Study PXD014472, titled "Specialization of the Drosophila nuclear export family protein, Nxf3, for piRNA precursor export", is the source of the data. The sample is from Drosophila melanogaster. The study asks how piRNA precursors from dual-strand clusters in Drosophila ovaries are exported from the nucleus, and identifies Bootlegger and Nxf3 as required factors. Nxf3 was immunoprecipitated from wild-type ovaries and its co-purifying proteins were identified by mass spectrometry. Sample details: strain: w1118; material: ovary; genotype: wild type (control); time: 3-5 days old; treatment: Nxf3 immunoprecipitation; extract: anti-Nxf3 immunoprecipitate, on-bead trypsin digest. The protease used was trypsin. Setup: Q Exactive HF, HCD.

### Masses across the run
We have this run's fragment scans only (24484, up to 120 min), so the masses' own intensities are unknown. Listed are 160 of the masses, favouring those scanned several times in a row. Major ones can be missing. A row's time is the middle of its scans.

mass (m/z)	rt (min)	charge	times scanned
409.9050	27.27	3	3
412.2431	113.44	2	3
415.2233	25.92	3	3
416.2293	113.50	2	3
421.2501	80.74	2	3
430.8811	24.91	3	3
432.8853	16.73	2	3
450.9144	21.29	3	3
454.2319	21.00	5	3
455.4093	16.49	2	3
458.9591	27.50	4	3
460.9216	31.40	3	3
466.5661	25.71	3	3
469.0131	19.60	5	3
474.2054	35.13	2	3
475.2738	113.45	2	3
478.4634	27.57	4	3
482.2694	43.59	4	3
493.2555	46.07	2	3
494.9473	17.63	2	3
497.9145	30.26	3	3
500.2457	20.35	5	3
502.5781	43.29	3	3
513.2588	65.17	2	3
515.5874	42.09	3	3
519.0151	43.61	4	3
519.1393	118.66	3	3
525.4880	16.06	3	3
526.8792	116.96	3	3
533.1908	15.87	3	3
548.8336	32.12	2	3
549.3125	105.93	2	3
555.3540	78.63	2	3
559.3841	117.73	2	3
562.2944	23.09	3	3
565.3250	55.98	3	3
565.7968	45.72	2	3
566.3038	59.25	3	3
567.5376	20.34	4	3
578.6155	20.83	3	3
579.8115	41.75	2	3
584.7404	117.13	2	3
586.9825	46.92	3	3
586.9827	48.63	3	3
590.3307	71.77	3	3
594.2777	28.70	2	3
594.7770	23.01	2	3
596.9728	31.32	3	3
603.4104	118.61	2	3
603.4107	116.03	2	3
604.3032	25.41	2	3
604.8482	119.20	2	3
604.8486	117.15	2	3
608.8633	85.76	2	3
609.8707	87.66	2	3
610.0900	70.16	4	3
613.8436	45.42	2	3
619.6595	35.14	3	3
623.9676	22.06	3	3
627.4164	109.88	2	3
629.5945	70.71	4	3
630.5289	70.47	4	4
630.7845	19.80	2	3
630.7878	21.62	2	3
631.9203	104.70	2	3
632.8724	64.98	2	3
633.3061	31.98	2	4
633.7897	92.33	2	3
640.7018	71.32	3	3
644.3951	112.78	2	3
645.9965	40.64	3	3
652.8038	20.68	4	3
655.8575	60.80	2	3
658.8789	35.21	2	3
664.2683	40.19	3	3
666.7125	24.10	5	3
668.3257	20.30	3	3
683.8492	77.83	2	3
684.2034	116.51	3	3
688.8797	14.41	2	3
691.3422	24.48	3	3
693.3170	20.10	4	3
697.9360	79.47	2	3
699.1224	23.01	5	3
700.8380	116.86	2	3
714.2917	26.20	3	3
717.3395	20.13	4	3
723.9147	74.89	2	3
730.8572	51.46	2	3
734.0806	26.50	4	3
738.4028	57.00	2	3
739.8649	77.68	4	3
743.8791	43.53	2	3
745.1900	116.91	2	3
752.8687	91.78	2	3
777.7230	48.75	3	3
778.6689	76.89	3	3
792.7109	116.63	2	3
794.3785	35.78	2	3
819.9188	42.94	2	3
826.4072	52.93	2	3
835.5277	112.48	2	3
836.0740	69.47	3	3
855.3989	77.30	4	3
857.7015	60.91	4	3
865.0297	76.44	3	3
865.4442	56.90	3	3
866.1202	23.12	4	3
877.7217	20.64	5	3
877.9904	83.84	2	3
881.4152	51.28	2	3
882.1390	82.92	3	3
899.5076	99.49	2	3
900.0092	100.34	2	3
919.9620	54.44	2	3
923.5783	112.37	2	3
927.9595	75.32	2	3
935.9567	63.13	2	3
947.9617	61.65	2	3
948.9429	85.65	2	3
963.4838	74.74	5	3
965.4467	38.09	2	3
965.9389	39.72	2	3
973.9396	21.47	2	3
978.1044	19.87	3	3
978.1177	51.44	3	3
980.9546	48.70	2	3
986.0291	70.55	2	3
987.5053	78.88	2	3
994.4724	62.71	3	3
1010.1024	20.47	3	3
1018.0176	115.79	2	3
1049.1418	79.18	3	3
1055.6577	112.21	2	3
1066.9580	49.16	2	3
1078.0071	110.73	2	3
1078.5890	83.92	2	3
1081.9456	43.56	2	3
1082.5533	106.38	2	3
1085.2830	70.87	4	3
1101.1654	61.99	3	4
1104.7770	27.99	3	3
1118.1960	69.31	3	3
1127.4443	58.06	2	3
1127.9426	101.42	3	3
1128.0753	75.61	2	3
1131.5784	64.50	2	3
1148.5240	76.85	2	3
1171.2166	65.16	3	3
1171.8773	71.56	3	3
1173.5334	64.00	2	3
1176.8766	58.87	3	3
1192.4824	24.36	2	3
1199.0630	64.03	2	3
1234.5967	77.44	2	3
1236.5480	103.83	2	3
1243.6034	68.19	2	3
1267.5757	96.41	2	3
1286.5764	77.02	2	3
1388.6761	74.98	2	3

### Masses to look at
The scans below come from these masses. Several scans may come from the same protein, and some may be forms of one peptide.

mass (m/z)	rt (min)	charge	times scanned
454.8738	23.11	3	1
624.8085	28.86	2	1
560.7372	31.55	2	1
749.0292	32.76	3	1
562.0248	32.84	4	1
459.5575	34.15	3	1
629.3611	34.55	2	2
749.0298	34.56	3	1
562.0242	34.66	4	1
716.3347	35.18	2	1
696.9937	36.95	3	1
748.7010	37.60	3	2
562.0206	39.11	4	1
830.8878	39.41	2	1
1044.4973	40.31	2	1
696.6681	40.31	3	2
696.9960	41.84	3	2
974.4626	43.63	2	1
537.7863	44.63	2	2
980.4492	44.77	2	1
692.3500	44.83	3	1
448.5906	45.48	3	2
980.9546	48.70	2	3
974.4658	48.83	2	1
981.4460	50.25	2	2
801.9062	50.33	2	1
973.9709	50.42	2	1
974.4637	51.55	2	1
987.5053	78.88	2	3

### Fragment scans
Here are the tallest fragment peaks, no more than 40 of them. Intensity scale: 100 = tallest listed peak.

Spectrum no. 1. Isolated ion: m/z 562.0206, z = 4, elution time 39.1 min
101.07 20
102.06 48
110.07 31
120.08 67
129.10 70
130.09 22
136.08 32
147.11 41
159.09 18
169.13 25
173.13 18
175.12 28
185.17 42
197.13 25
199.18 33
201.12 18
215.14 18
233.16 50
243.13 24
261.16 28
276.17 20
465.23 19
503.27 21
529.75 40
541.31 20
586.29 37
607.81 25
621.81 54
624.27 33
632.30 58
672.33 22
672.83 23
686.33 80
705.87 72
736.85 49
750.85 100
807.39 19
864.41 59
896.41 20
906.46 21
Matches:
  RAAETERDELAEEIANN[+0.9840]ANK [tentative, 40%]
  RAAETERDELAEEIAN[+0.9840]NANK [tentative, 40%]
  RAAETERDELAEEIANNAN[+0.9840]K [speculative, 10%]
Marked peaks (top candidate): 147.11 -> y1, 261.16 -> y2, 632.30 -> y6, 465.23 -> b8²⁺, 529.75 -> b9²⁺, 586.29 -> b10²⁺, 621.81 -> b11²⁺, 686.33 -> b12²⁺, 750.85 -> b13²⁺, 807.39 -> b14²⁺, 129.10 -> y1-H2O, 130.09 -> y1-NH3, 102.06 -> imm(E)

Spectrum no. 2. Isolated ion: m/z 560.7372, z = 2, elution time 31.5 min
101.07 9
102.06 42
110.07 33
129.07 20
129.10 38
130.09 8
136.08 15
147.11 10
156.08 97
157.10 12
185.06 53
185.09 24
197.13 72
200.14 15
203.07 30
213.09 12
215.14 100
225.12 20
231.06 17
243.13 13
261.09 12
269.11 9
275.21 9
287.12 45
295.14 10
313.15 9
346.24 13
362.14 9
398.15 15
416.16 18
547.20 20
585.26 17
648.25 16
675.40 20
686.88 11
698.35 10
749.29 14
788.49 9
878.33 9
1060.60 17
Matches:
  EIETTMEMH [firm, 99%]
Marked peaks: 156.08 -> y1, 287.12 -> y2, 416.16 -> y3, 547.20 -> y4, 648.25 -> y5, 749.29 -> y6, 243.13 -> b2, 269.11 -> y2-H2O, 398.15 -> y3-H2O, 225.12 -> b2-H2O, 102.06 -> a1, 215.14 -> a2, 261.09 -> int ME, 362.14 -> int TME, 110.07 -> imm(H)

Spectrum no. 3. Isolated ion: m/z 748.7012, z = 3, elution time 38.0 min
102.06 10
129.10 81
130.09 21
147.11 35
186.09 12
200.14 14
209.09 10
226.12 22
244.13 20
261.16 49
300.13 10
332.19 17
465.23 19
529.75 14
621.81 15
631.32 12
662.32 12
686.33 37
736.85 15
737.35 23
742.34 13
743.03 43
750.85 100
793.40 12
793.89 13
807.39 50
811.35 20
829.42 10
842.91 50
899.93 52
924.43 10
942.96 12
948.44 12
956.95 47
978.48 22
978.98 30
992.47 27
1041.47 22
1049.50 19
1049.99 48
Matches:
  RAAETERDELAEEIANNANK [firm, 99%]
Marked peaks: 147.11 -> y1, 261.16 -> y2, 332.19 -> y3, 631.32 -> y6, 793.89 -> y14²⁺, 465.23 -> b8²⁺, 529.75 -> b9²⁺, 621.81 -> b11²⁺, 686.33 -> b12²⁺, 750.85 -> b13²⁺, 807.39 -> b14²⁺, 842.91 -> b15²⁺, 899.93 -> b16²⁺, 956.95 -> b17²⁺, 992.47 -> b18²⁺, 1049.50 -> b19²⁺, 129.10 -> y1-H2O, 130.09 -> y1-NH3, 244.13 -> y2-NH3, 742.34 -> b13-NH3²⁺, 948.44 -> b17-NH3²⁺, 743.03 -> precursor-NH3³⁺, 186.09 -> int AN, 300.13 -> int ANN, 102.06 -> imm(E), 1049.99 -> b19²⁺ iso1

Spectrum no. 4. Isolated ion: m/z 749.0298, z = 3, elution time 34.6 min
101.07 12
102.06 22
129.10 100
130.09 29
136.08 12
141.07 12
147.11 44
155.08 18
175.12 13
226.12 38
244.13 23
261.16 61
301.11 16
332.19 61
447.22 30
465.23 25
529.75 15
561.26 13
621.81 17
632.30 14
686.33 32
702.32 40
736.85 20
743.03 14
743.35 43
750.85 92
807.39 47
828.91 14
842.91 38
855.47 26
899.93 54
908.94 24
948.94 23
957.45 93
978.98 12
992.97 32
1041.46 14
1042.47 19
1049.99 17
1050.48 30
Against scan 3, this peptide measures about 0.99 Da heavier. Recurring here: scan 3's b12²⁺, b13²⁺, b14²⁺, b15²⁺, b16²⁺, y1, y2 and y3. Shifted by that mass, divided by the ion's charge: that scan's b17²⁺ to 957.45, b18²⁺ to 992.97, b19²⁺ to 1049.99, y6 to 632.30.
Matches:
  RAAETERDELAEEIANN[+0.9840]ANK [firm, 99%]
Marked peaks: 147.11 -> y1, 261.16 -> y2, 332.19 -> y3, 447.22 -> y4, 561.26 -> y5, 632.30 -> y6, 465.23 -> b8²⁺, 529.75 -> b9²⁺, 621.81 -> b11²⁺, 686.33 -> b12²⁺, 750.85 -> b13²⁺, 807.39 -> b14²⁺, 842.91 -> b15²⁺, 899.93 -> b16²⁺, 957.45 -> b17²⁺, 992.97 -> b18²⁺, 1049.99 -> b19²⁺, 129.10 -> y1-H2O, 130.09 -> y1-NH3, 244.13 -> y2-NH3, 1041.46 -> b9-NH3, 948.94 -> b17-NH3²⁺, 743.03 -> precursor-H2O³⁺, 743.35 -> precursor-NH3³⁺, 301.11 -> int ANN[+0.9840], 102.06 -> imm(E)

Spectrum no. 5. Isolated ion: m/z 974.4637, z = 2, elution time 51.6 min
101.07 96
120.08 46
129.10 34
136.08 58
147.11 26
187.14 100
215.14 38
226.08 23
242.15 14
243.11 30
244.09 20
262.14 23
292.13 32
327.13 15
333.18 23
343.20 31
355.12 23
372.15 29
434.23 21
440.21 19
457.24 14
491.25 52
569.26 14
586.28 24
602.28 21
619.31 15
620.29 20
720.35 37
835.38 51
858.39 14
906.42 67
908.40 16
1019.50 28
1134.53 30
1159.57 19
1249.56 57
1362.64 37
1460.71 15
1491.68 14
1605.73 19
Matches:
  TLQNELDDLAN[+0.9840]TQGTADK [firm, 99%]
Marked peaks: 147.11 -> y1, 262.14 -> y2, 333.18 -> y3, 434.23 -> y4, 491.25 -> y5, 619.31 -> y6, 720.35 -> y7, 835.38 -> y8, 906.42 -> y9, 1019.50 -> y10, 1134.53 -> y11, 1249.56 -> y12, 1362.64 -> y13, 1491.68 -> y14, 1605.73 -> y15, 215.14 -> b2, 343.20 -> b3, 457.24 -> b4, 586.28 -> b5, 129.10 -> y1-H2O, 602.28 -> y6-NH3, 858.39 -> y16-H2O²⁺, 440.21 -> b4-NH3, 569.26 -> b5-NH3, 187.14 -> a2, 226.08 -> int NE-H2O, 242.15 -> int LQ, 243.11 -> int QN, 244.09 -> int NE, 372.15 -> int QNE, 101.07 -> imm(Q)

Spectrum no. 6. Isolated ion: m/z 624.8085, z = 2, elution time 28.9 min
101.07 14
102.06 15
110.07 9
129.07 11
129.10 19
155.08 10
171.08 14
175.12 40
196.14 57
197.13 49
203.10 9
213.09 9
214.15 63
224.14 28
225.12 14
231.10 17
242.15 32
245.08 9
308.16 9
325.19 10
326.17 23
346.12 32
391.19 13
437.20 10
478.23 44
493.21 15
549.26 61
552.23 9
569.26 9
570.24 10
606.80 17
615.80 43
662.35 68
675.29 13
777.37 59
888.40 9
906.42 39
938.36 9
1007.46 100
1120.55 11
Matches:
  QLTEDLASSER [firm, 99%]
Marked peaks: 175.12 -> y1, 391.19 -> y3, 478.23 -> y4, 549.26 -> y5, 662.35 -> y6, 777.37 -> y7, 906.42 -> y8, 1007.46 -> y9, 1120.55 -> y10, 242.15 -> b2, 888.40 -> y8-H2O, 224.14 -> b2-H2O, 225.12 -> b2-NH3, 325.19 -> b3-H2O, 326.17 -> b3-NH3, 569.26 -> b5-H2O, 570.24 -> b5-NH3, 101.07 -> a1, 214.15 -> a2, 615.80 -> precursor-H2O²⁺, 203.10 -> int TE-CO, 213.09 -> int TE-H2O, 231.10 -> int TE, 245.08 -> int ED, 346.12 -> int TED, 102.06 -> imm(E)

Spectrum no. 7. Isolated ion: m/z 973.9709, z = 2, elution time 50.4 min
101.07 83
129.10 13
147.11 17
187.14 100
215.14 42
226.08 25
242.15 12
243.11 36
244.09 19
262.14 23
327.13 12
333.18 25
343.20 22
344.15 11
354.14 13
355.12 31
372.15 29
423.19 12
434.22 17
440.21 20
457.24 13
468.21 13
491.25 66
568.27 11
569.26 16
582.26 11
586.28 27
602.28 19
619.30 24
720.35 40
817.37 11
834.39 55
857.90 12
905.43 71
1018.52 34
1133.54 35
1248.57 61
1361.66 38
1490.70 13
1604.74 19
Against scan 5, the neutral mass is about 0.99 Da lighter. The peaks in common include scan 5's b5, y1, y2, y3, y4, y5, y6 and y7. Shifted by that mass: scan 5's y8 to 834.39, y9 to 905.43, y10 to 1018.52, y11 to 1133.54, y12 to 1248.57.
Matches:
  TLQNELDDLANTQGTADK [firm, 99%]
Marked peaks: 147.11 -> y1, 262.14 -> y2, 333.18 -> y3, 434.22 -> y4, 491.25 -> y5, 619.30 -> y6, 720.35 -> y7, 834.39 -> y8, 905.43 -> y9, 1018.52 -> y10, 1133.54 -> y11, 1248.57 -> y12, 1361.66 -> y13, 1490.70 -> y14, 1604.74 -> y15, 215.14 -> b2, 343.20 -> b3, 457.24 -> b4, 586.28 -> b5, 129.10 -> y1-H2O, 602.28 -> y6-NH3, 817.37 -> y8-NH3, 857.90 -> y16-H2O²⁺, 440.21 -> b4-NH3, 568.27 -> b5-H2O, 569.26 -> b5-NH3, 187.14 -> a2, 226.08 -> int NE-H2O, 242.15 -> int LQ, 243.11 -> int QN, 244.09 -> int NE, 354.14 -> int QNE-H2O, 372.15 -> int QNE, 101.07 -> imm(Q)

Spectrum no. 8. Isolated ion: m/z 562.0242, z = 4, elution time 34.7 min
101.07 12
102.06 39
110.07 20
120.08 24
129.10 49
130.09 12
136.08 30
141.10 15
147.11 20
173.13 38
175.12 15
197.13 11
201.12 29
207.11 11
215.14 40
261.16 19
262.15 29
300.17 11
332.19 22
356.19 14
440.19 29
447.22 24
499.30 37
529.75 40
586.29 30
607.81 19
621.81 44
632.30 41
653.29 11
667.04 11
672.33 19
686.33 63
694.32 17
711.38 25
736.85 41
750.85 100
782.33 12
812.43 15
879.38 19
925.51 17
Same neutral mass as scan 4, at another charge and at about the same time. The peaks in common include that scan's b11²⁺, b12²⁺, b13²⁺, y1, y2, y3, y4 and y6.
Matches:
  RAAETERDELAEEIANN[+0.9840]ANK [good, 85%]
  RAAETERDELAEEIAN[+0.9840]NANK [speculative, 10%]
Marked peaks (top candidate): 147.11 -> y1, 261.16 -> y2, 332.19 -> y3, 447.22 -> y4, 632.30 -> y6, 529.75 -> b9²⁺, 586.29 -> b10²⁺, 621.81 -> b11²⁺, 686.33 -> b12²⁺, 750.85 -> b13²⁺, 129.10 -> y1-H2O, 130.09 -> y1-NH3, 102.06 -> imm(E)

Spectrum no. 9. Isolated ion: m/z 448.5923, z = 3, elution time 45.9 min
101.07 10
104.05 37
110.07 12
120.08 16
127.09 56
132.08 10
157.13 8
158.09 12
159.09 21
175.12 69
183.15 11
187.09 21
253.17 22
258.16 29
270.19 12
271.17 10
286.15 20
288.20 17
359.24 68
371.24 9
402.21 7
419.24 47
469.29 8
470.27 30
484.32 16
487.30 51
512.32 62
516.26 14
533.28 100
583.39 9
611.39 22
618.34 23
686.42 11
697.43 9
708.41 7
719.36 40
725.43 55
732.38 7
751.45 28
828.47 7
Matches:
  LRLEVNMQALR with an M+1 precursor [firm, 99%]
Marked peaks: 175.12 -> y1, 288.20 -> y2, 359.24 -> y3, 487.30 -> y4, 618.34 -> y5, 732.38 -> y6, 270.19 -> b2, 512.32 -> b4, 611.39 -> b5, 725.43 -> b6, 158.09 -> y1-NH3, 271.17 -> y2-NH3, 469.29 -> y4-H2O, 470.27 -> y4-NH3, 253.17 -> b2-NH3, 127.09 -> b2-NH3²⁺, 708.41 -> b6-NH3, 484.32 -> a4, 583.39 -> a5, 697.43 -> a6, 101.07 -> imm(Q), 104.05 -> imm(M)

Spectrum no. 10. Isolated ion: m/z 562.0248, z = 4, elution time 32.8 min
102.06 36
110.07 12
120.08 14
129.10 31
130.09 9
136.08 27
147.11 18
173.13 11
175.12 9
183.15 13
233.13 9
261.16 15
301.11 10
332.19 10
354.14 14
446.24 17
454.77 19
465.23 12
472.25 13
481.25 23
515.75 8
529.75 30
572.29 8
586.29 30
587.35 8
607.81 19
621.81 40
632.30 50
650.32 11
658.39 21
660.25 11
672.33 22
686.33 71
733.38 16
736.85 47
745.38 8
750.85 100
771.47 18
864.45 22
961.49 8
Same precursor as scan 8, but 2 min earlier. A modification may sit on another residue here, which would move the fragments between the two sites. Shared peaks include scan 8's b10²⁺, b11²⁺, b12²⁺, b13²⁺, y1, y2, y3 and y6.
Matches:
  RAAETERDELAEEIAN[+0.9840]NANK [good, 85%]
  RAAETERDELAEEIANN[+0.9840]ANK [speculative, 10%]
Marked peaks (top candidate): 147.11 -> y1, 261.16 -> y2, 332.19 -> y3, 446.24 -> y4, 632.30 -> y6, 745.38 -> y7, 465.23 -> b8²⁺, 529.75 -> b9²⁺, 586.29 -> b10²⁺, 621.81 -> b11²⁺, 686.33 -> b12²⁺, 750.85 -> b13²⁺, 129.10 -> y1-H2O, 130.09 -> y1-NH3, 301.11 -> int AN[+0.9840]N, 102.06 -> imm(E)

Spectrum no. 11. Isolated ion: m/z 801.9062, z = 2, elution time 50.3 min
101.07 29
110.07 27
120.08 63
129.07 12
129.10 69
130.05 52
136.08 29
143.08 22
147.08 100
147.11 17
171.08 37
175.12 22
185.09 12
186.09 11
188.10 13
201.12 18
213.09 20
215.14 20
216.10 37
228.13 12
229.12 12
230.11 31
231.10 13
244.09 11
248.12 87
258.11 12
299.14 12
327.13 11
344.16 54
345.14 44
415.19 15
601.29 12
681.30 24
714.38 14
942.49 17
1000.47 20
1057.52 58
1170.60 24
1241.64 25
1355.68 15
Matches:
  KTLQNELDDLANTQ [firm, 99%]
Marked peaks: 147.08 -> y1, 248.12 -> y2, 714.38 -> b6, 942.49 -> b8, 1057.52 -> b9, 1170.60 -> b10, 1241.64 -> b11, 1355.68 -> b12, 129.07 -> y1-H2O, 130.05 -> y1-NH3, 230.11 -> y2-H2O, 231.10 -> y2-NH3, 344.16 -> y3-H2O, 345.14 -> y3-NH3, 415.19 -> y4-H2O, 1000.47 -> y9-H2O, 186.09 -> int AN, 188.10 -> int NT-CO, 201.12 -> int LD-CO, 215.14 -> int TL, 216.10 -> int NT, 229.12 -> int LD, 244.09 -> int NE, 101.07 -> imm(Q)

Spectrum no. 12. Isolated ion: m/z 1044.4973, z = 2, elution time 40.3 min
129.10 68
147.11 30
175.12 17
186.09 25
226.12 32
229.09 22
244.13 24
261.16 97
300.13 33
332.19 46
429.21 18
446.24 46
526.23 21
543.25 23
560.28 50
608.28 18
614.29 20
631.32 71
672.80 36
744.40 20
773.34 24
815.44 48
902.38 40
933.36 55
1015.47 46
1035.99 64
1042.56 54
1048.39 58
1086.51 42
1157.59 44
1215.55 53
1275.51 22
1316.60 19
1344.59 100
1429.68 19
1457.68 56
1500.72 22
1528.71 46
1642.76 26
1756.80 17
Against scan 3, the neutral mass is about 156.10 Da lighter. Shared peaks include scan 3's y1, y2, y3 and y6. Shifted by that mass, divided by the ion's charge: that scan's b12²⁺ to 608.28 (b11²⁺ here), b13²⁺ to 672.80 (b12²⁺ here).
Matches:
  AAETERDELAEEIANNANK [firm, 98%]
Marked peaks: 147.11 -> y1, 261.16 -> y2, 332.19 -> y3, 446.24 -> y4, 560.28 -> y5, 631.32 -> y6, 744.40 -> y7, 773.34 -> b7, 902.38 -> b8, 1015.47 -> b9, 1086.51 -> b10, 1215.55 -> b11, 608.28 -> b11²⁺, 1344.59 -> b12, 672.80 -> b12²⁺, 1457.68 -> b13, 1528.71 -> b14, 1642.76 -> b15, 1756.80 -> b16, 129.10 -> y1-H2O, 429.21 -> y4-NH3, 543.25 -> y5-NH3, 614.29 -> y6-NH3, 244.13 -> a3, 1316.60 -> a12, 1429.68 -> a13, 1500.72 -> a14, 1035.99 -> precursor-NH3²⁺, 186.09 -> int AN, 229.09 -> int NN, 300.13 -> int ANN

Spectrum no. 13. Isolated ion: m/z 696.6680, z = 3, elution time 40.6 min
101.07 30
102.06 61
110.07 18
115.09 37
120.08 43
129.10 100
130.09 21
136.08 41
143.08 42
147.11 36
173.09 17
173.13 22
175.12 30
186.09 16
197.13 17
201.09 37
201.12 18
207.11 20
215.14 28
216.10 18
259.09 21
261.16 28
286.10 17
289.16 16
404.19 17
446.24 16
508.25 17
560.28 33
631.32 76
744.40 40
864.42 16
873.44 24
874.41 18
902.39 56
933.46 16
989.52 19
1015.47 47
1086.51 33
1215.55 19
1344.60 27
Same neutral mass as scan 12, in a different charge state and at about the same time. Shared peaks include that scan's b11, b12, y1, y2, y4, y5, y6 and y7.
Matches:
  AAETERDELAEEIANNANK [firm, 99%]
Marked peaks: 147.11 -> y1, 261.16 -> y2, 446.24 -> y4, 560.28 -> y5, 631.32 -> y6, 744.40 -> y7, 873.44 -> y8, 143.08 -> b2, 902.39 -> b8, 1015.47 -> b9, 1086.51 -> b10, 1215.55 -> b11, 1344.60 -> b12, 129.10 -> y1-H2O, 130.09 -> y1-NH3, 115.09 -> a2, 173.09 -> int AE-CO, 186.09 -> int AN, 201.09 -> int AE, 259.09 -> int EE, 102.06 -> imm(E)

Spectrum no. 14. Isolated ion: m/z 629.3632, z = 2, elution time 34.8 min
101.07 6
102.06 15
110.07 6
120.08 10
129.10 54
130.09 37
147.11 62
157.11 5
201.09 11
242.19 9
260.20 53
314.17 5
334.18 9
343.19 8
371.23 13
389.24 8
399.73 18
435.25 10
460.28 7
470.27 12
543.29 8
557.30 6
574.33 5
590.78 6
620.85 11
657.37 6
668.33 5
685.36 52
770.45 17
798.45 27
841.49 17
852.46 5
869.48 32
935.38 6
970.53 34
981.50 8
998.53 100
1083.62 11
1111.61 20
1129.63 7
Matches:
  RALESQLAELK [firm, 99%]
Marked peaks: 147.11 -> y1, 260.20 -> y2, 389.24 -> y3, 460.28 -> y4, 470.27 -> b4, 557.30 -> b5, 685.36 -> b6, 343.19 -> b6²⁺, 798.45 -> b7, 399.73 -> b7²⁺, 869.48 -> b8, 435.25 -> b8²⁺, 998.53 -> b9, 1111.61 -> b10, 129.10 -> y1-H2O, 130.09 -> y1-NH3, 242.19 -> y2-H2O, 371.23 -> y3-H2O, 334.18 -> b6-H2O²⁺, 852.46 -> b8-NH3, 981.50 -> b9-NH3, 657.37 -> a6, 770.45 -> a7, 841.49 -> a8, 970.53 -> a9, 1083.62 -> a10, 620.85 -> precursor-NH3²⁺, 201.09 -> int AE, 314.17 -> int ALE, 101.07 -> imm(Q), 102.06 -> imm(E)

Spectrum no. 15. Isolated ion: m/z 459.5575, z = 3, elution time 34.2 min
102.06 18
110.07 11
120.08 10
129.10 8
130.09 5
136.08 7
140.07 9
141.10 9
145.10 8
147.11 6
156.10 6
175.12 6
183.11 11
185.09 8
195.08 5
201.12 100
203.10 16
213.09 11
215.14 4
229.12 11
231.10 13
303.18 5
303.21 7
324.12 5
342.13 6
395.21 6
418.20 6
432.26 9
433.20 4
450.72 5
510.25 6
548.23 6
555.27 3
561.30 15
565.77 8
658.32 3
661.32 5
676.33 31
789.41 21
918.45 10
Matches:
  DLETELDEERK [firm, 99%]
Marked peaks: 147.11 -> y1, 303.21 -> y2, 432.26 -> y3, 561.30 -> y4, 676.33 -> y5, 789.41 -> y6, 395.21 -> y6²⁺, 918.45 -> y7, 510.25 -> y8²⁺, 229.12 -> b2, 129.10 -> y1-H2O, 130.09 -> y1-NH3, 658.32 -> y5-H2O, 450.72 -> y7-H2O²⁺, 565.77 -> y9-H2O²⁺, 201.12 -> a2, 203.10 -> int ET-CO, 213.09 -> int ET-H2O, 231.10 -> int ET, 102.06 -> imm(E)

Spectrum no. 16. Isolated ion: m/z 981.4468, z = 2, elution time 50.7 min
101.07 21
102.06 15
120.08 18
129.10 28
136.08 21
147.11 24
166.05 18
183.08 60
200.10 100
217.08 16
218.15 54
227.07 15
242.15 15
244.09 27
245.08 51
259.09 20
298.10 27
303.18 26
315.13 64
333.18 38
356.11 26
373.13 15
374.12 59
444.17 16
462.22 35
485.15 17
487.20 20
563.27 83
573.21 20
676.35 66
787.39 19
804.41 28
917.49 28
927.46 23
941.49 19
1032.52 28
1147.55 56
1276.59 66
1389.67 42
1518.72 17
Matches:
  AQN[+0.9840]EELEDDLQLTEDAK [firm, 99%]
Marked peaks: 147.11 -> y1, 218.15 -> y2, 333.18 -> y3, 462.22 -> y4, 563.27 -> y5, 676.35 -> y6, 804.41 -> y7, 917.49 -> y8, 1032.52 -> y9, 1147.55 -> y10, 1276.59 -> y11, 1389.67 -> y12, 1518.72 -> y13, 200.10 -> b2, 315.13 -> b3, 444.17 -> b4, 573.21 -> b5, 129.10 -> y1-H2O, 787.39 -> y7-NH3, 183.08 -> b2-NH3, 298.10 -> b3-NH3, 217.08 -> int N[+0.9840]E-CO, 227.07 -> int N[+0.9840]E-H2O, 242.15 -> int LQ, 244.09 -> int QN[+0.9840], 245.08 -> int N[+0.9840]E, 259.09 -> int EE, 356.11 -> int N[+0.9840]EE-H2O, 373.13 -> int QN[+0.9840]E, 374.12 -> int N[+0.9840]EE, 487.20 -> int N[+0.9840]EEL, 101.07 -> imm(Q), 102.06 -> imm(E)

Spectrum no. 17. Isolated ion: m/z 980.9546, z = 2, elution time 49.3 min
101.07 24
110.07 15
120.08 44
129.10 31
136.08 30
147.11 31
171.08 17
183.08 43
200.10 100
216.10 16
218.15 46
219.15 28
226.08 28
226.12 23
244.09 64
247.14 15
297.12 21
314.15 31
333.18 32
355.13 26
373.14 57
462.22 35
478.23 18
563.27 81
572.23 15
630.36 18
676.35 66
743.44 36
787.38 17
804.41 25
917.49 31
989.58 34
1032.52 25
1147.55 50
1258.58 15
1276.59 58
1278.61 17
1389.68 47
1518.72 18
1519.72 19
Against scan 16, the neutral mass is about 0.98 Da lighter. Shared peaks include scan 16's y6, y7, y8, y9, y10, y11, y12 and y13. Shifted by that mass: scan 16's b3 to 314.15, b5 to 572.23.
Matches:
  AQNEELEDDLQLTEDAK [firm, 99%]
Marked peaks: 147.11 -> y1, 218.15 -> y2, 333.18 -> y3, 462.22 -> y4, 563.27 -> y5, 676.35 -> y6, 804.41 -> y7, 917.49 -> y8, 1032.52 -> y9, 1147.55 -> y10, 1276.59 -> y11, 1389.68 -> y12, 1518.72 -> y13, 200.10 -> b2, 314.15 -> b3, 572.23 -> b5, 129.10 -> y1-H2O, 787.38 -> y7-NH3, 1258.58 -> y11-H2O, 183.08 -> b2-NH3, 297.12 -> b3-NH3, 216.10 -> int NE-CO, 226.08 -> int NE-H2O, 244.09 -> int NE, 355.13 -> int NEE-H2O, 373.14 -> int NEE, 101.07 -> imm(Q), 1519.72 -> y13 iso1

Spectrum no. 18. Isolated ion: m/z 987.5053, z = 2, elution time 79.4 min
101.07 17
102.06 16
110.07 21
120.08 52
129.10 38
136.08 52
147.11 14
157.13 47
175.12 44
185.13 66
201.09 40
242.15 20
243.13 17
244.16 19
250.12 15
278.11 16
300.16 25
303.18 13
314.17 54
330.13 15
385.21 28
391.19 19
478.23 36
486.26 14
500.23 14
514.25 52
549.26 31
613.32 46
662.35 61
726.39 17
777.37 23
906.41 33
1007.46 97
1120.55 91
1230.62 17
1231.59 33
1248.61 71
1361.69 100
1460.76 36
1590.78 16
Relative to scan 6, the neutral mass is about 725.39 Da heavier. Shared peaks include that scan's y3, y4, y5, y6, y7, y8, y9 and y10.
Matches:
  ALEAEVLQLTEDLASSER [firm, 99%]
Marked peaks: 175.12 -> y1, 391.19 -> y3, 478.23 -> y4, 549.26 -> y5, 662.35 -> y6, 777.37 -> y7, 906.41 -> y8, 1007.46 -> y9, 1120.55 -> y10, 1248.61 -> y11, 1361.69 -> y12, 1460.76 -> y13, 185.13 -> b2, 314.17 -> b3, 385.21 -> b4, 514.25 -> b5, 613.32 -> b6, 157.13 -> a2, 486.26 -> a5, 201.09 -> int EA, 242.15 -> int LQ, 243.13 -> int LE, 300.16 -> int AEV, 330.13 -> int EAE, 101.07 -> imm(Q), 102.06 -> imm(E)

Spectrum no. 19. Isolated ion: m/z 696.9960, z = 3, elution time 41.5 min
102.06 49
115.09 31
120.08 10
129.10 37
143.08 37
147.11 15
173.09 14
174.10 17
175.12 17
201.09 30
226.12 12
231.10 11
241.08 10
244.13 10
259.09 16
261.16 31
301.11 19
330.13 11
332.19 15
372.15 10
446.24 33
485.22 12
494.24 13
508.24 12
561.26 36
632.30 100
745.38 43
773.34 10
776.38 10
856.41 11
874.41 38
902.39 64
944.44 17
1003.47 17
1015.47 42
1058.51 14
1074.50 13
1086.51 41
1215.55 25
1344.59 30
Relative to scan 13, this peptide measures about 0.98 Da heavier. Recurring here: that scan's b8, b9, b10, b11, b12, y1, y2 and y4. Moved by the same mass: scan 13's y5 to 561.26, y6 to 632.30, y7 to 745.38.
Matches:
  AAETERDELAEEIAN[+0.9840]NANK [good, 90%]
  AAETERDELAEEIANN[+0.9840]ANK [speculative, 5%]
Marked peaks (top candidate): 147.11 -> y1, 261.16 -> y2, 332.19 -> y3, 446.24 -> y4, 561.26 -> y5, 632.30 -> y6, 745.38 -> y7, 1003.47 -> y9, 143.08 -> b2, 773.34 -> b7, 902.39 -> b8, 1015.47 -> b9, 508.24 -> b9²⁺, 1086.51 -> b10, 1215.55 -> b11, 1344.59 -> b12, 129.10 -> y1-H2O, 856.41 -> y8-H2O, 115.09 -> a2, 244.13 -> a3, 1058.51 -> a10, 173.09 -> int AE-CO, 201.09 -> int AE, 231.10 -> int ET, 241.08 -> int EE-H2O, 259.09 -> int EE, 301.11 -> int AN[+0.9840]N, 330.13 -> int AEE, 372.15 -> int AN[+0.9840]NA, 102.06 -> imm(E)

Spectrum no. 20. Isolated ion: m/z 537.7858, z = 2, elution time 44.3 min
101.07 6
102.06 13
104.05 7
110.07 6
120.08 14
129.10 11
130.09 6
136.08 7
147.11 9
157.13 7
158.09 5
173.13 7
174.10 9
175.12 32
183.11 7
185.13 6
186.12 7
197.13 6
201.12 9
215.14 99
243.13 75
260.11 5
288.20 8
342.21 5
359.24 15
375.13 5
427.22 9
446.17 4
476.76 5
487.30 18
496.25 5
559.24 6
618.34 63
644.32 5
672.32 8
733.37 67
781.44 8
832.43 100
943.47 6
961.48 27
Matches:
  LEVN[+0.9840]MQALR [firm, 99%]
Marked peaks: 175.12 -> y1, 288.20 -> y2, 359.24 -> y3, 487.30 -> y4, 618.34 -> y5, 733.37 -> y6, 832.43 -> y7, 961.48 -> y8, 243.13 -> b2, 158.09 -> y1-NH3, 342.21 -> y3-NH3, 943.47 -> y8-H2O, 215.14 -> a2, 157.13 -> int AL-CO, 185.13 -> int AL, 260.11 -> int MQ, 375.13 -> int N[+0.9840]MQ, 446.17 -> int N[+0.9840]MQA, 101.07 -> imm(Q), 102.06 -> imm(E), 104.05 -> imm(M)

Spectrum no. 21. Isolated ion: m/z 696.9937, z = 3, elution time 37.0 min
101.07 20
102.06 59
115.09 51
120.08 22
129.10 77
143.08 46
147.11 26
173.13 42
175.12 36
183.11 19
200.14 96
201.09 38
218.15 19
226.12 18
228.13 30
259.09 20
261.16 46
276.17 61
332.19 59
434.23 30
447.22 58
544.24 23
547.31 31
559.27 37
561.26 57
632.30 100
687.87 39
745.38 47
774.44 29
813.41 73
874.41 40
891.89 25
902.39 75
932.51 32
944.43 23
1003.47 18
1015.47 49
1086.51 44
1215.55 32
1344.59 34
The same precursor as scan 19, but 5 min earlier. A modification may sit on another residue here, which would move the fragments between the two sites. Recurring here: scan 19's b12, y1, y2, y3, y5, y6, y7 and y9.
Matches:
  AAETERDELAEEIANN[+0.9840]ANK [good, 95%]
Marked peaks: 147.11 -> y1, 261.16 -> y2, 332.19 -> y3, 447.22 -> y4, 561.26 -> y5, 632.30 -> y6, 745.38 -> y7, 1003.47 -> y9, 143.08 -> b2, 902.39 -> b8, 1015.47 -> b9, 1086.51 -> b10, 1215.55 -> b11, 1344.59 -> b12, 129.10 -> y1-H2O, 544.24 -> y5-NH3, 115.09 -> a2, 201.09 -> int AE, 259.09 -> int EE, 102.06 -> imm(E)

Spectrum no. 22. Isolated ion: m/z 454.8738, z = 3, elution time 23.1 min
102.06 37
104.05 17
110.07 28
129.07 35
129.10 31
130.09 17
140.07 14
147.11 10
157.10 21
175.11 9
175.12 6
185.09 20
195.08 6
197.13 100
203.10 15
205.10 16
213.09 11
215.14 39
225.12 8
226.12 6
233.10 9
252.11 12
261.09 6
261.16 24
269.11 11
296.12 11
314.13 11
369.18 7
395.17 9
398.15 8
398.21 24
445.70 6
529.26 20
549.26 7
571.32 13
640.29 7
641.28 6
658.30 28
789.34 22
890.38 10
Relative to scan 2, the neutral mass is about 242.14 Da heavier. Moved by the same mass: that scan's y1 to 398.21 (y3 here), y2 to 529.26 (y4 here), y3 to 658.30 (y5 here), y4 to 789.34 (y6 here), y5 to 890.38 (y7 here).
Matches:
  EIETTMEMHNK [firm, 99%]
Marked peaks: 147.11 -> y1, 261.16 -> y2, 398.21 -> y3, 529.26 -> y4, 658.30 -> y5, 789.34 -> y6, 395.17 -> y6²⁺, 890.38 -> y7, 445.70 -> y7²⁺, 129.10 -> y1-H2O, 130.09 -> y1-NH3, 640.29 -> y5-H2O, 225.12 -> b2-H2O, 102.06 -> a1, 215.14 -> a2, 175.11 -> int TT-CO, 185.09 -> int TT-H2O, 203.10 -> int TT, 205.10 -> int TM-CO, 233.10 -> int TM, 252.11 -> int HN, 261.09 -> int ME, 269.11 -> int MH, 398.15 -> int EMH, 104.05 -> imm(M), 110.07 -> imm(H)

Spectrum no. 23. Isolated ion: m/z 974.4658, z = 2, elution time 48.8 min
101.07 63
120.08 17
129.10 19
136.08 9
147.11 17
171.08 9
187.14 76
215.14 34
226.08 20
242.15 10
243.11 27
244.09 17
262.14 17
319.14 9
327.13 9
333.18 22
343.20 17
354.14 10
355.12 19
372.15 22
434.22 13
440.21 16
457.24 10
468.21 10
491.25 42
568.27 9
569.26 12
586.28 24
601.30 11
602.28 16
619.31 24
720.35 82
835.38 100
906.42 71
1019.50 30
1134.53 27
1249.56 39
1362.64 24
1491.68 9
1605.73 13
The same precursor as scan 5, but 3 min earlier. Shared peaks include that scan's y8, y9, y10, y11, y12, y13, y14 and y15.
Matches:
  TLQNELDDLAN[+0.9840]TQGTADK [firm, 99%]
Marked peaks: 147.11 -> y1, 262.14 -> y2, 333.18 -> y3, 434.22 -> y4, 491.25 -> y5, 619.31 -> y6, 720.35 -> y7, 835.38 -> y8, 906.42 -> y9, 1019.50 -> y10, 1134.53 -> y11, 1249.56 -> y12, 1362.64 -> y13, 1491.68 -> y14, 1605.73 -> y15, 215.14 -> b2, 343.20 -> b3, 457.24 -> b4, 586.28 -> b5, 129.10 -> y1-H2O, 601.30 -> y6-H2O, 602.28 -> y6-NH3, 440.21 -> b4-NH3, 568.27 -> b5-H2O, 569.26 -> b5-NH3, 187.14 -> a2, 226.08 -> int NE-H2O, 242.15 -> int LQ, 243.11 -> int QN, 244.09 -> int NE, 354.14 -> int QNE-H2O, 372.15 -> int QNE, 101.07 -> imm(Q)

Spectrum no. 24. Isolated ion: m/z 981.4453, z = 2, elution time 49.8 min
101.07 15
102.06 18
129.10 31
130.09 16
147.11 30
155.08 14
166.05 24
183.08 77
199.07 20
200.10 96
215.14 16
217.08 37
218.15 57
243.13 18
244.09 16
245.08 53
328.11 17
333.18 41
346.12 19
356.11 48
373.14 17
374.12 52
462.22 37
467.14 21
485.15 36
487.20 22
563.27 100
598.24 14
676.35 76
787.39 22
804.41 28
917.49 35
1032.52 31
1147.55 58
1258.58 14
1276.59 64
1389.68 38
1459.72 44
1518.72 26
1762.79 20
Same precursor as scan 16. Recurring here: scan 16's y6, y7, y8, y9, y10, y11, y12 and y13.
Matches:
  AQN[+0.9840]EELEDDLQLTEDAK [good, 95%]
Marked peaks: 147.11 -> y1, 218.15 -> y2, 333.18 -> y3, 462.22 -> y4, 563.27 -> y5, 676.35 -> y6, 804.41 -> y7, 917.49 -> y8, 1032.52 -> y9, 1147.55 -> y10, 1276.59 -> y11, 1389.68 -> y12, 1518.72 -> y13, 1762.79 -> y15, 200.10 -> b2, 129.10 -> y1-H2O, 130.09 -> y1-NH3, 787.39 -> y7-NH3, 1258.58 -> y11-H2O, 183.08 -> b2-NH3, 215.14 -> int LT, 217.08 -> int N[+0.9840]E-CO, 243.13 -> int EL, 244.09 -> int QN[+0.9840], 245.08 -> int N[+0.9840]E, 328.11 -> int TED-H2O, 346.12 -> int TED, 356.11 -> int N[+0.9840]EE-H2O, 373.14 -> int QN[+0.9840]E, 374.12 -> int N[+0.9840]EE, 487.20 -> int N[+0.9840]EEL, 101.07 -> imm(Q), 102.06 -> imm(E)

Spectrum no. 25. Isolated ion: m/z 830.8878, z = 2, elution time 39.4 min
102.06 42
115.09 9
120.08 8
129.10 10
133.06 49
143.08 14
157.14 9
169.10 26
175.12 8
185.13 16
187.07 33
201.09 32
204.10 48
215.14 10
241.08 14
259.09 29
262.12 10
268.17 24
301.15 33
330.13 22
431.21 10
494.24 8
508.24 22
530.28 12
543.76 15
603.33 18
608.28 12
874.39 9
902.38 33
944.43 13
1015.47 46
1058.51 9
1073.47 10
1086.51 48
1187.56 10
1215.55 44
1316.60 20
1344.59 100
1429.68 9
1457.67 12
Relative to scan 12, this peptide measures about 427.22 Da lighter. The peaks in common include that scan's b8, b9, b10, b11, b11²⁺, b12 and b13. Shifted by that mass: that scan's y5 to 133.06 (y1 here), y6 to 204.10 (y2 here).
Matches:
  AAETERDELAEEIAN [firm, 99%]
Marked peaks: 133.06 -> y1, 204.10 -> y2, 143.08 -> b2, 902.38 -> b8, 1015.47 -> b9, 508.24 -> b9²⁺, 1086.51 -> b10, 543.76 -> b10²⁺, 1215.55 -> b11, 608.28 -> b11²⁺, 1344.59 -> b12, 1457.67 -> b13, 187.07 -> y2-NH3, 115.09 -> a2, 874.39 -> a8, 1058.51 -> a10, 1187.56 -> a11, 1316.60 -> a12, 1429.68 -> a13, 185.13 -> int LA, 201.09 -> int AE, 241.08 -> int EE-H2O, 259.09 -> int EE, 330.13 -> int AEE

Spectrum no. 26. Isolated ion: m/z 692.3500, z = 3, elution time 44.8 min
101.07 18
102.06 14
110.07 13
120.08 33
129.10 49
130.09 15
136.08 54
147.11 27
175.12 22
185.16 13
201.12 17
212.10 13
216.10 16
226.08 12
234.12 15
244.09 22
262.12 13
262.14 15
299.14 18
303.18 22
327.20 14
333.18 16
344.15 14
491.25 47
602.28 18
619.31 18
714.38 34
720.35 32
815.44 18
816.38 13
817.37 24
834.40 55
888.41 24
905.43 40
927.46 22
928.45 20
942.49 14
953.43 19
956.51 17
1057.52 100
Relative to scan 7, this peptide measures about 128.10 Da heavier. The peaks in common include that scan's y1, y2, y3, y5, y6, y7, y8 and y9. Moved by the same mass: scan 7's b5 to 714.38 (b6 here).
Matches:
  KTLQNELDDLANTQGTADK [firm, 99%]
Marked peaks: 147.11 -> y1, 262.14 -> y2, 333.18 -> y3, 491.25 -> y5, 619.31 -> y6, 720.35 -> y7, 834.40 -> y8, 905.43 -> y9, 714.38 -> b6, 942.49 -> b8, 1057.52 -> b9, 129.10 -> y1-H2O, 130.09 -> y1-NH3, 602.28 -> y6-NH3, 816.38 -> y8-H2O, 817.37 -> y8-NH3, 888.41 -> y9-NH3, 216.10 -> int NT, 226.08 -> int NE-H2O, 244.09 -> int NE, 344.15 -> int LDD, 101.07 -> imm(Q), 102.06 -> imm(E)

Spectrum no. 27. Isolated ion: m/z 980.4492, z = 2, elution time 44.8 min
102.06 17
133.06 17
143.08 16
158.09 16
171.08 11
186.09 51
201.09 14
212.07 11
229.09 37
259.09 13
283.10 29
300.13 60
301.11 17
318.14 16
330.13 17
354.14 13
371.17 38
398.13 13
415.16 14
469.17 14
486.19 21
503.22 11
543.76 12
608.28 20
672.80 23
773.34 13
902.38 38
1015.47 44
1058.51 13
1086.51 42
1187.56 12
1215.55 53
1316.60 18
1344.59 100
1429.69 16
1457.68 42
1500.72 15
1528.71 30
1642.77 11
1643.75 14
Relative to scan 12, this peptide measures about 128.10 Da lighter. The peaks in common include that scan's b10, b11, b11²⁺, b12, b12²⁺, b13, b14 and b15. Moved by the same mass: that scan's y2 to 133.06 (y1 here), y4 to 318.14 (y3 here), y6 to 503.22 (y5 here).
Matches:
  AAETERDELAEEIANNAN [firm, 99%]
Marked peaks: 133.06 -> y1, 318.14 -> y3, 503.22 -> y5, 1058.51 -> y10, 1187.56 -> y11, 143.08 -> b2, 773.34 -> b7, 902.38 -> b8, 1015.47 -> b9, 1086.51 -> b10, 543.76 -> b10²⁺, 1215.55 -> b11, 608.28 -> b11²⁺, 1344.59 -> b12, 672.80 -> b12²⁺, 1457.68 -> b13, 1528.71 -> b14, 1642.77 -> b15, 186.09 -> y2-H2O, 300.13 -> y3-H2O, 415.16 -> y4-NH3, 486.19 -> y5-NH3, 1316.60 -> a12, 1500.72 -> a14, 201.09 -> int AE, 229.09 -> int NN, 259.09 -> int EE, 330.13 -> int AEE, 371.17 -> int ANNA, 102.06 -> imm(E)

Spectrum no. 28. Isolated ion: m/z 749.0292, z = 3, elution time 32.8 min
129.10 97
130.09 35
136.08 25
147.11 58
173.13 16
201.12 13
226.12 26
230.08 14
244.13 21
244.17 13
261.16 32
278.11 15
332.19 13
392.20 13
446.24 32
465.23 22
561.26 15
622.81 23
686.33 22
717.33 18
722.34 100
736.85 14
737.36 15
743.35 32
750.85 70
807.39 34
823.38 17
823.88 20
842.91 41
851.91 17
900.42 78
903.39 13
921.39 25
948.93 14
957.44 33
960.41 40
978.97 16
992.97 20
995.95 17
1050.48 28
The same precursor as scan 4, but 2 min earlier. A modification may sit on another residue here, which would move the fragments between the two sites. Recurring here: scan 4's b14²⁺, b15²⁺, b17²⁺, b18²⁺, y1, y2, y3 and y5.
Matches:
  RAAETERDELAEEIAN[+0.9840]NANK [good, 90%]
Marked peaks: 147.11 -> y1, 261.16 -> y2, 332.19 -> y3, 446.24 -> y4, 561.26 -> y5, 465.23 -> b8²⁺, 686.33 -> b12²⁺, 750.85 -> b13²⁺, 807.39 -> b14²⁺, 842.91 -> b15²⁺, 900.42 -> b16²⁺, 957.44 -> b17²⁺, 992.97 -> b18²⁺, 129.10 -> y1-H2O, 130.09 -> y1-NH3, 244.13 -> y2-NH3, 948.93 -> b17-NH3²⁺, 743.35 -> precursor-NH3³⁺, 230.08 -> int N[+0.9840]N

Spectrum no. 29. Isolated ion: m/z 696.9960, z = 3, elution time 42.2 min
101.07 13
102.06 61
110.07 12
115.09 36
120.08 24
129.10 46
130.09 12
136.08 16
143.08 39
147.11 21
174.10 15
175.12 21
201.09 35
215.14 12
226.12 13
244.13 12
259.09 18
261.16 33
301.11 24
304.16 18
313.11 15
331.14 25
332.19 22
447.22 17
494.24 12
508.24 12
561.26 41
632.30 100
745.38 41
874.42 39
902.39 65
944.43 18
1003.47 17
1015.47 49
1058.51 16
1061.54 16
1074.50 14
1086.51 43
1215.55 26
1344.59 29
Same precursor as scan 19. A modification may sit on another residue here, which would move the fragments between the two sites. Shared peaks include that scan's b12, y1, y2, y3, y5, y6, y7 and y9.
Matches:
  AAETERDELAEEIANN[+0.9840]ANK [good, 95%]
Marked peaks: 147.11 -> y1, 261.16 -> y2, 332.19 -> y3, 447.22 -> y4, 561.26 -> y5, 632.30 -> y6, 745.38 -> y7, 1003.47 -> y9, 1074.50 -> y10, 143.08 -> b2, 902.39 -> b8, 1015.47 -> b9, 508.24 -> b9²⁺, 1086.51 -> b10, 1215.55 -> b11, 1344.59 -> b12, 129.10 -> y1-H2O, 130.09 -> y1-NH3, 115.09 -> a2, 244.13 -> a3, 1058.51 -> a10, 201.09 -> int AE, 259.09 -> int EE, 301.11 -> int ANN[+0.9840], 102.06 -> imm(E)

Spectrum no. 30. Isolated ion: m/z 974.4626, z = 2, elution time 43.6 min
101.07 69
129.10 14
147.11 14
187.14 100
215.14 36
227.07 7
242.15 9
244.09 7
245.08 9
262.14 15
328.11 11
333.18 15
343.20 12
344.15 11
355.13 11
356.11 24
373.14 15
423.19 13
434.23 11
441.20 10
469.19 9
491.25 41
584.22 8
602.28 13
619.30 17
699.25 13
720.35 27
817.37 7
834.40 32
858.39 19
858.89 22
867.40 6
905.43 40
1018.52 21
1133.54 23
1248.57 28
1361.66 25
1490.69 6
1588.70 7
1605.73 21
The same precursor as scan 5, but 8 min earlier. A modification may sit on another residue here, which would move the fragments between the two sites. The peaks in common include scan 5's y1, y2, y3, y4, y5, y6, y7 and y15.
Matches:
  TLQN[+0.9840]ELDDLANTQGTADK [firm, 99%]
Marked peaks: 147.11 -> y1, 262.14 -> y2, 333.18 -> y3, 434.23 -> y4, 491.25 -> y5, 619.30 -> y6, 720.35 -> y7, 834.40 -> y8, 905.43 -> y9, 1018.52 -> y10, 1133.54 -> y11, 1248.57 -> y12, 1361.66 -> y13, 1490.69 -> y14, 1605.73 -> y15, 867.40 -> y16²⁺, 215.14 -> b2, 343.20 -> b3, 129.10 -> y1-H2O, 602.28 -> y6-NH3, 817.37 -> y8-NH3, 1588.70 -> y15-NH3, 858.39 -> y16-H2O²⁺, 441.20 -> b4-NH3, 187.14 -> a2, 227.07 -> int N[+0.9840]E-H2O, 242.15 -> int LQ, 244.09 -> int QN[+0.9840], 245.08 -> int N[+0.9840]E, 344.15 -> int LDD, 355.13 -> int QN[+0.9840]E-H2O, 373.14 -> int QN[+0.9840]E, 101.07 -> imm(Q), 858.89 -> y16-H2O²⁺ iso1

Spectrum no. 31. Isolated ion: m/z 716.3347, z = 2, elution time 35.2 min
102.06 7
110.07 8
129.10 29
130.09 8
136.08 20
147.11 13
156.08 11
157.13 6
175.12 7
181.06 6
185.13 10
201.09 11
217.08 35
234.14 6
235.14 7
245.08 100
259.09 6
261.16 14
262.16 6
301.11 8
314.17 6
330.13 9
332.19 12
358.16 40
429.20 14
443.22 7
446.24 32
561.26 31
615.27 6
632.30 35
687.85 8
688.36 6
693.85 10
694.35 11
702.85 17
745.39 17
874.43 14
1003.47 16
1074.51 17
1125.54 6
Against scan 21, the neutral mass is about 657.30 Da lighter. Shared peaks include that scan's y1, y2, y3, y5, y6, y7 and y9. Moved by the same mass: scan 21's b8 to 245.08 (b2 here), b9 to 358.16 (b3 here), b10 to 429.20 (b4 here).
Matches:
  DELAEEIAN[+0.9840]NANK [good, 90%]
  DELAEEIANN[+0.9840]ANK [speculative, 10%]
Marked peaks (top candidate): 147.11 -> y1, 261.16 -> y2, 332.19 -> y3, 446.24 -> y4, 561.26 -> y5, 632.30 -> y6, 745.39 -> y7, 874.43 -> y8, 1003.47 -> y9, 1074.51 -> y10, 245.08 -> b2, 358.16 -> b3, 429.20 -> b4, 129.10 -> y1-H2O, 130.09 -> y1-NH3, 615.27 -> y6-NH3, 217.08 -> a2, 157.13 -> int LA-CO, 185.13 -> int LA, 201.09 -> int AE, 259.09 -> int EE, 301.11 -> int AN[+0.9840]N, 314.17 -> int ELA, 330.13 -> int AEE, 443.22 -> int ELAE, 102.06 -> imm(E)

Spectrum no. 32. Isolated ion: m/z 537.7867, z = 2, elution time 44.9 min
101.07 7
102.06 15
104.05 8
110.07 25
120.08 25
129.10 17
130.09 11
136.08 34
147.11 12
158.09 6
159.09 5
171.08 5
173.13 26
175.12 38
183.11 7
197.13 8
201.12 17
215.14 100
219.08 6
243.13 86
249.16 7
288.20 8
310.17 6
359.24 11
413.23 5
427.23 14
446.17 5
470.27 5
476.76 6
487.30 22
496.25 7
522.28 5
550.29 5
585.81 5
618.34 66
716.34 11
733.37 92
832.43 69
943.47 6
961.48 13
The same precursor as scan 20. The peaks in common include scan 20's y1, y2, y3, y4, y5, y6, y7 and y8.
Matches:
  LEVN[+0.9840]MQALR [firm, 99%]
Marked peaks: 175.12 -> y1, 288.20 -> y2, 359.24 -> y3, 487.30 -> y4, 618.34 -> y5, 733.37 -> y6, 832.43 -> y7, 961.48 -> y8, 243.13 -> b2, 158.09 -> y1-NH3, 470.27 -> y4-NH3, 943.47 -> y8-H2O, 215.14 -> a2, 446.17 -> int N[+0.9840]MQA, 101.07 -> imm(Q), 102.06 -> imm(E), 104.05 -> imm(M)

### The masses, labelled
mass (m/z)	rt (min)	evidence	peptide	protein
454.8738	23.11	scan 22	EIETTMEMHNK	zip
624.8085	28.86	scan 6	QLTEDLASSER	zip
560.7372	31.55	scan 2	EIETTMEMH	zip
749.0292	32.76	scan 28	RAAETERDELAEEIAN[+0.9840]NANK	zip
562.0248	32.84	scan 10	RAAETERDELAEEIAN[+0.9840]NANK (site uncertain)	zip
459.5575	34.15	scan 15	DLETELDEERK	zip
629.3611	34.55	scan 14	RALESQLAELK	zip
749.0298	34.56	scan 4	RAAETERDELAEEIANN[+0.9840]ANK	zip
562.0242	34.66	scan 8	RAAETERDELAEEIANN[+0.9840]ANK (site uncertain)	zip
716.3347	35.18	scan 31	DELAEEIAN[+0.9840]NANK (site uncertain)	zip
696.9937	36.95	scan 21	AAETERDELAEEIANN[+0.9840]ANK	zip
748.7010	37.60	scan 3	RAAETERDELAEEIANNANK	zip
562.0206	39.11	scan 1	RAAETERDELAEEIANN[+0.9840]ANK (site uncertain)	zip
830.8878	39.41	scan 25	AAETERDELAEEIAN	zip
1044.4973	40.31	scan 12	AAETERDELAEEIANNANK	zip
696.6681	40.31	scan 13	AAETERDELAEEIANNANK	zip
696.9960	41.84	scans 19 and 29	AAETERDELAEEIANN[+0.9840]ANK	zip
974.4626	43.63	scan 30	TLQN[+0.9840]ELDDLANTQGTADK	zip
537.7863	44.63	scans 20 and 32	LEVN[+0.9840]MQALR	zip
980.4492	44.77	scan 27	AAETERDELAEEIANNAN	zip
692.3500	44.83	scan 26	KTLQNELDDLANTQGTADK	zip
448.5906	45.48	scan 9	LRLEVNMQALR with an M+1 precursor	zip
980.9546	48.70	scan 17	AQNEELEDDLQLTEDAK	zip
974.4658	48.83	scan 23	TLQNELDDLAN[+0.9840]TQGTADK	zip
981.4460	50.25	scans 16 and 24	AQN[+0.9840]EELEDDLQLTEDAK	zip
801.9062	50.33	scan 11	KTLQNELDDLANTQ	zip
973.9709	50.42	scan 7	TLQNELDDLANTQGTADK	zip
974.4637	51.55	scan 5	TLQNELDDLAN[+0.9840]TQGTADK	zip
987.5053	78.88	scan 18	ALEAEVLQLTEDLASSER	zip

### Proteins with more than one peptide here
- Scans 1, 2, 3, 4, 5, 6, 7, 8, 9, 10, 11, 12, 13, 14, 15, 16, 17, 18, 19, 20, 21, 22, 23, 24, 25, 26, 27, 28, 29, 30, 31 and 32: 17 peptides of Myosin heavy chain, non-muscle (zip, Q99323). These scans cover residues 1591-1609, 1619-1657, 1684-1694, 1712-1722, 1768-1785 and 1788-1807 of its 2057 residues.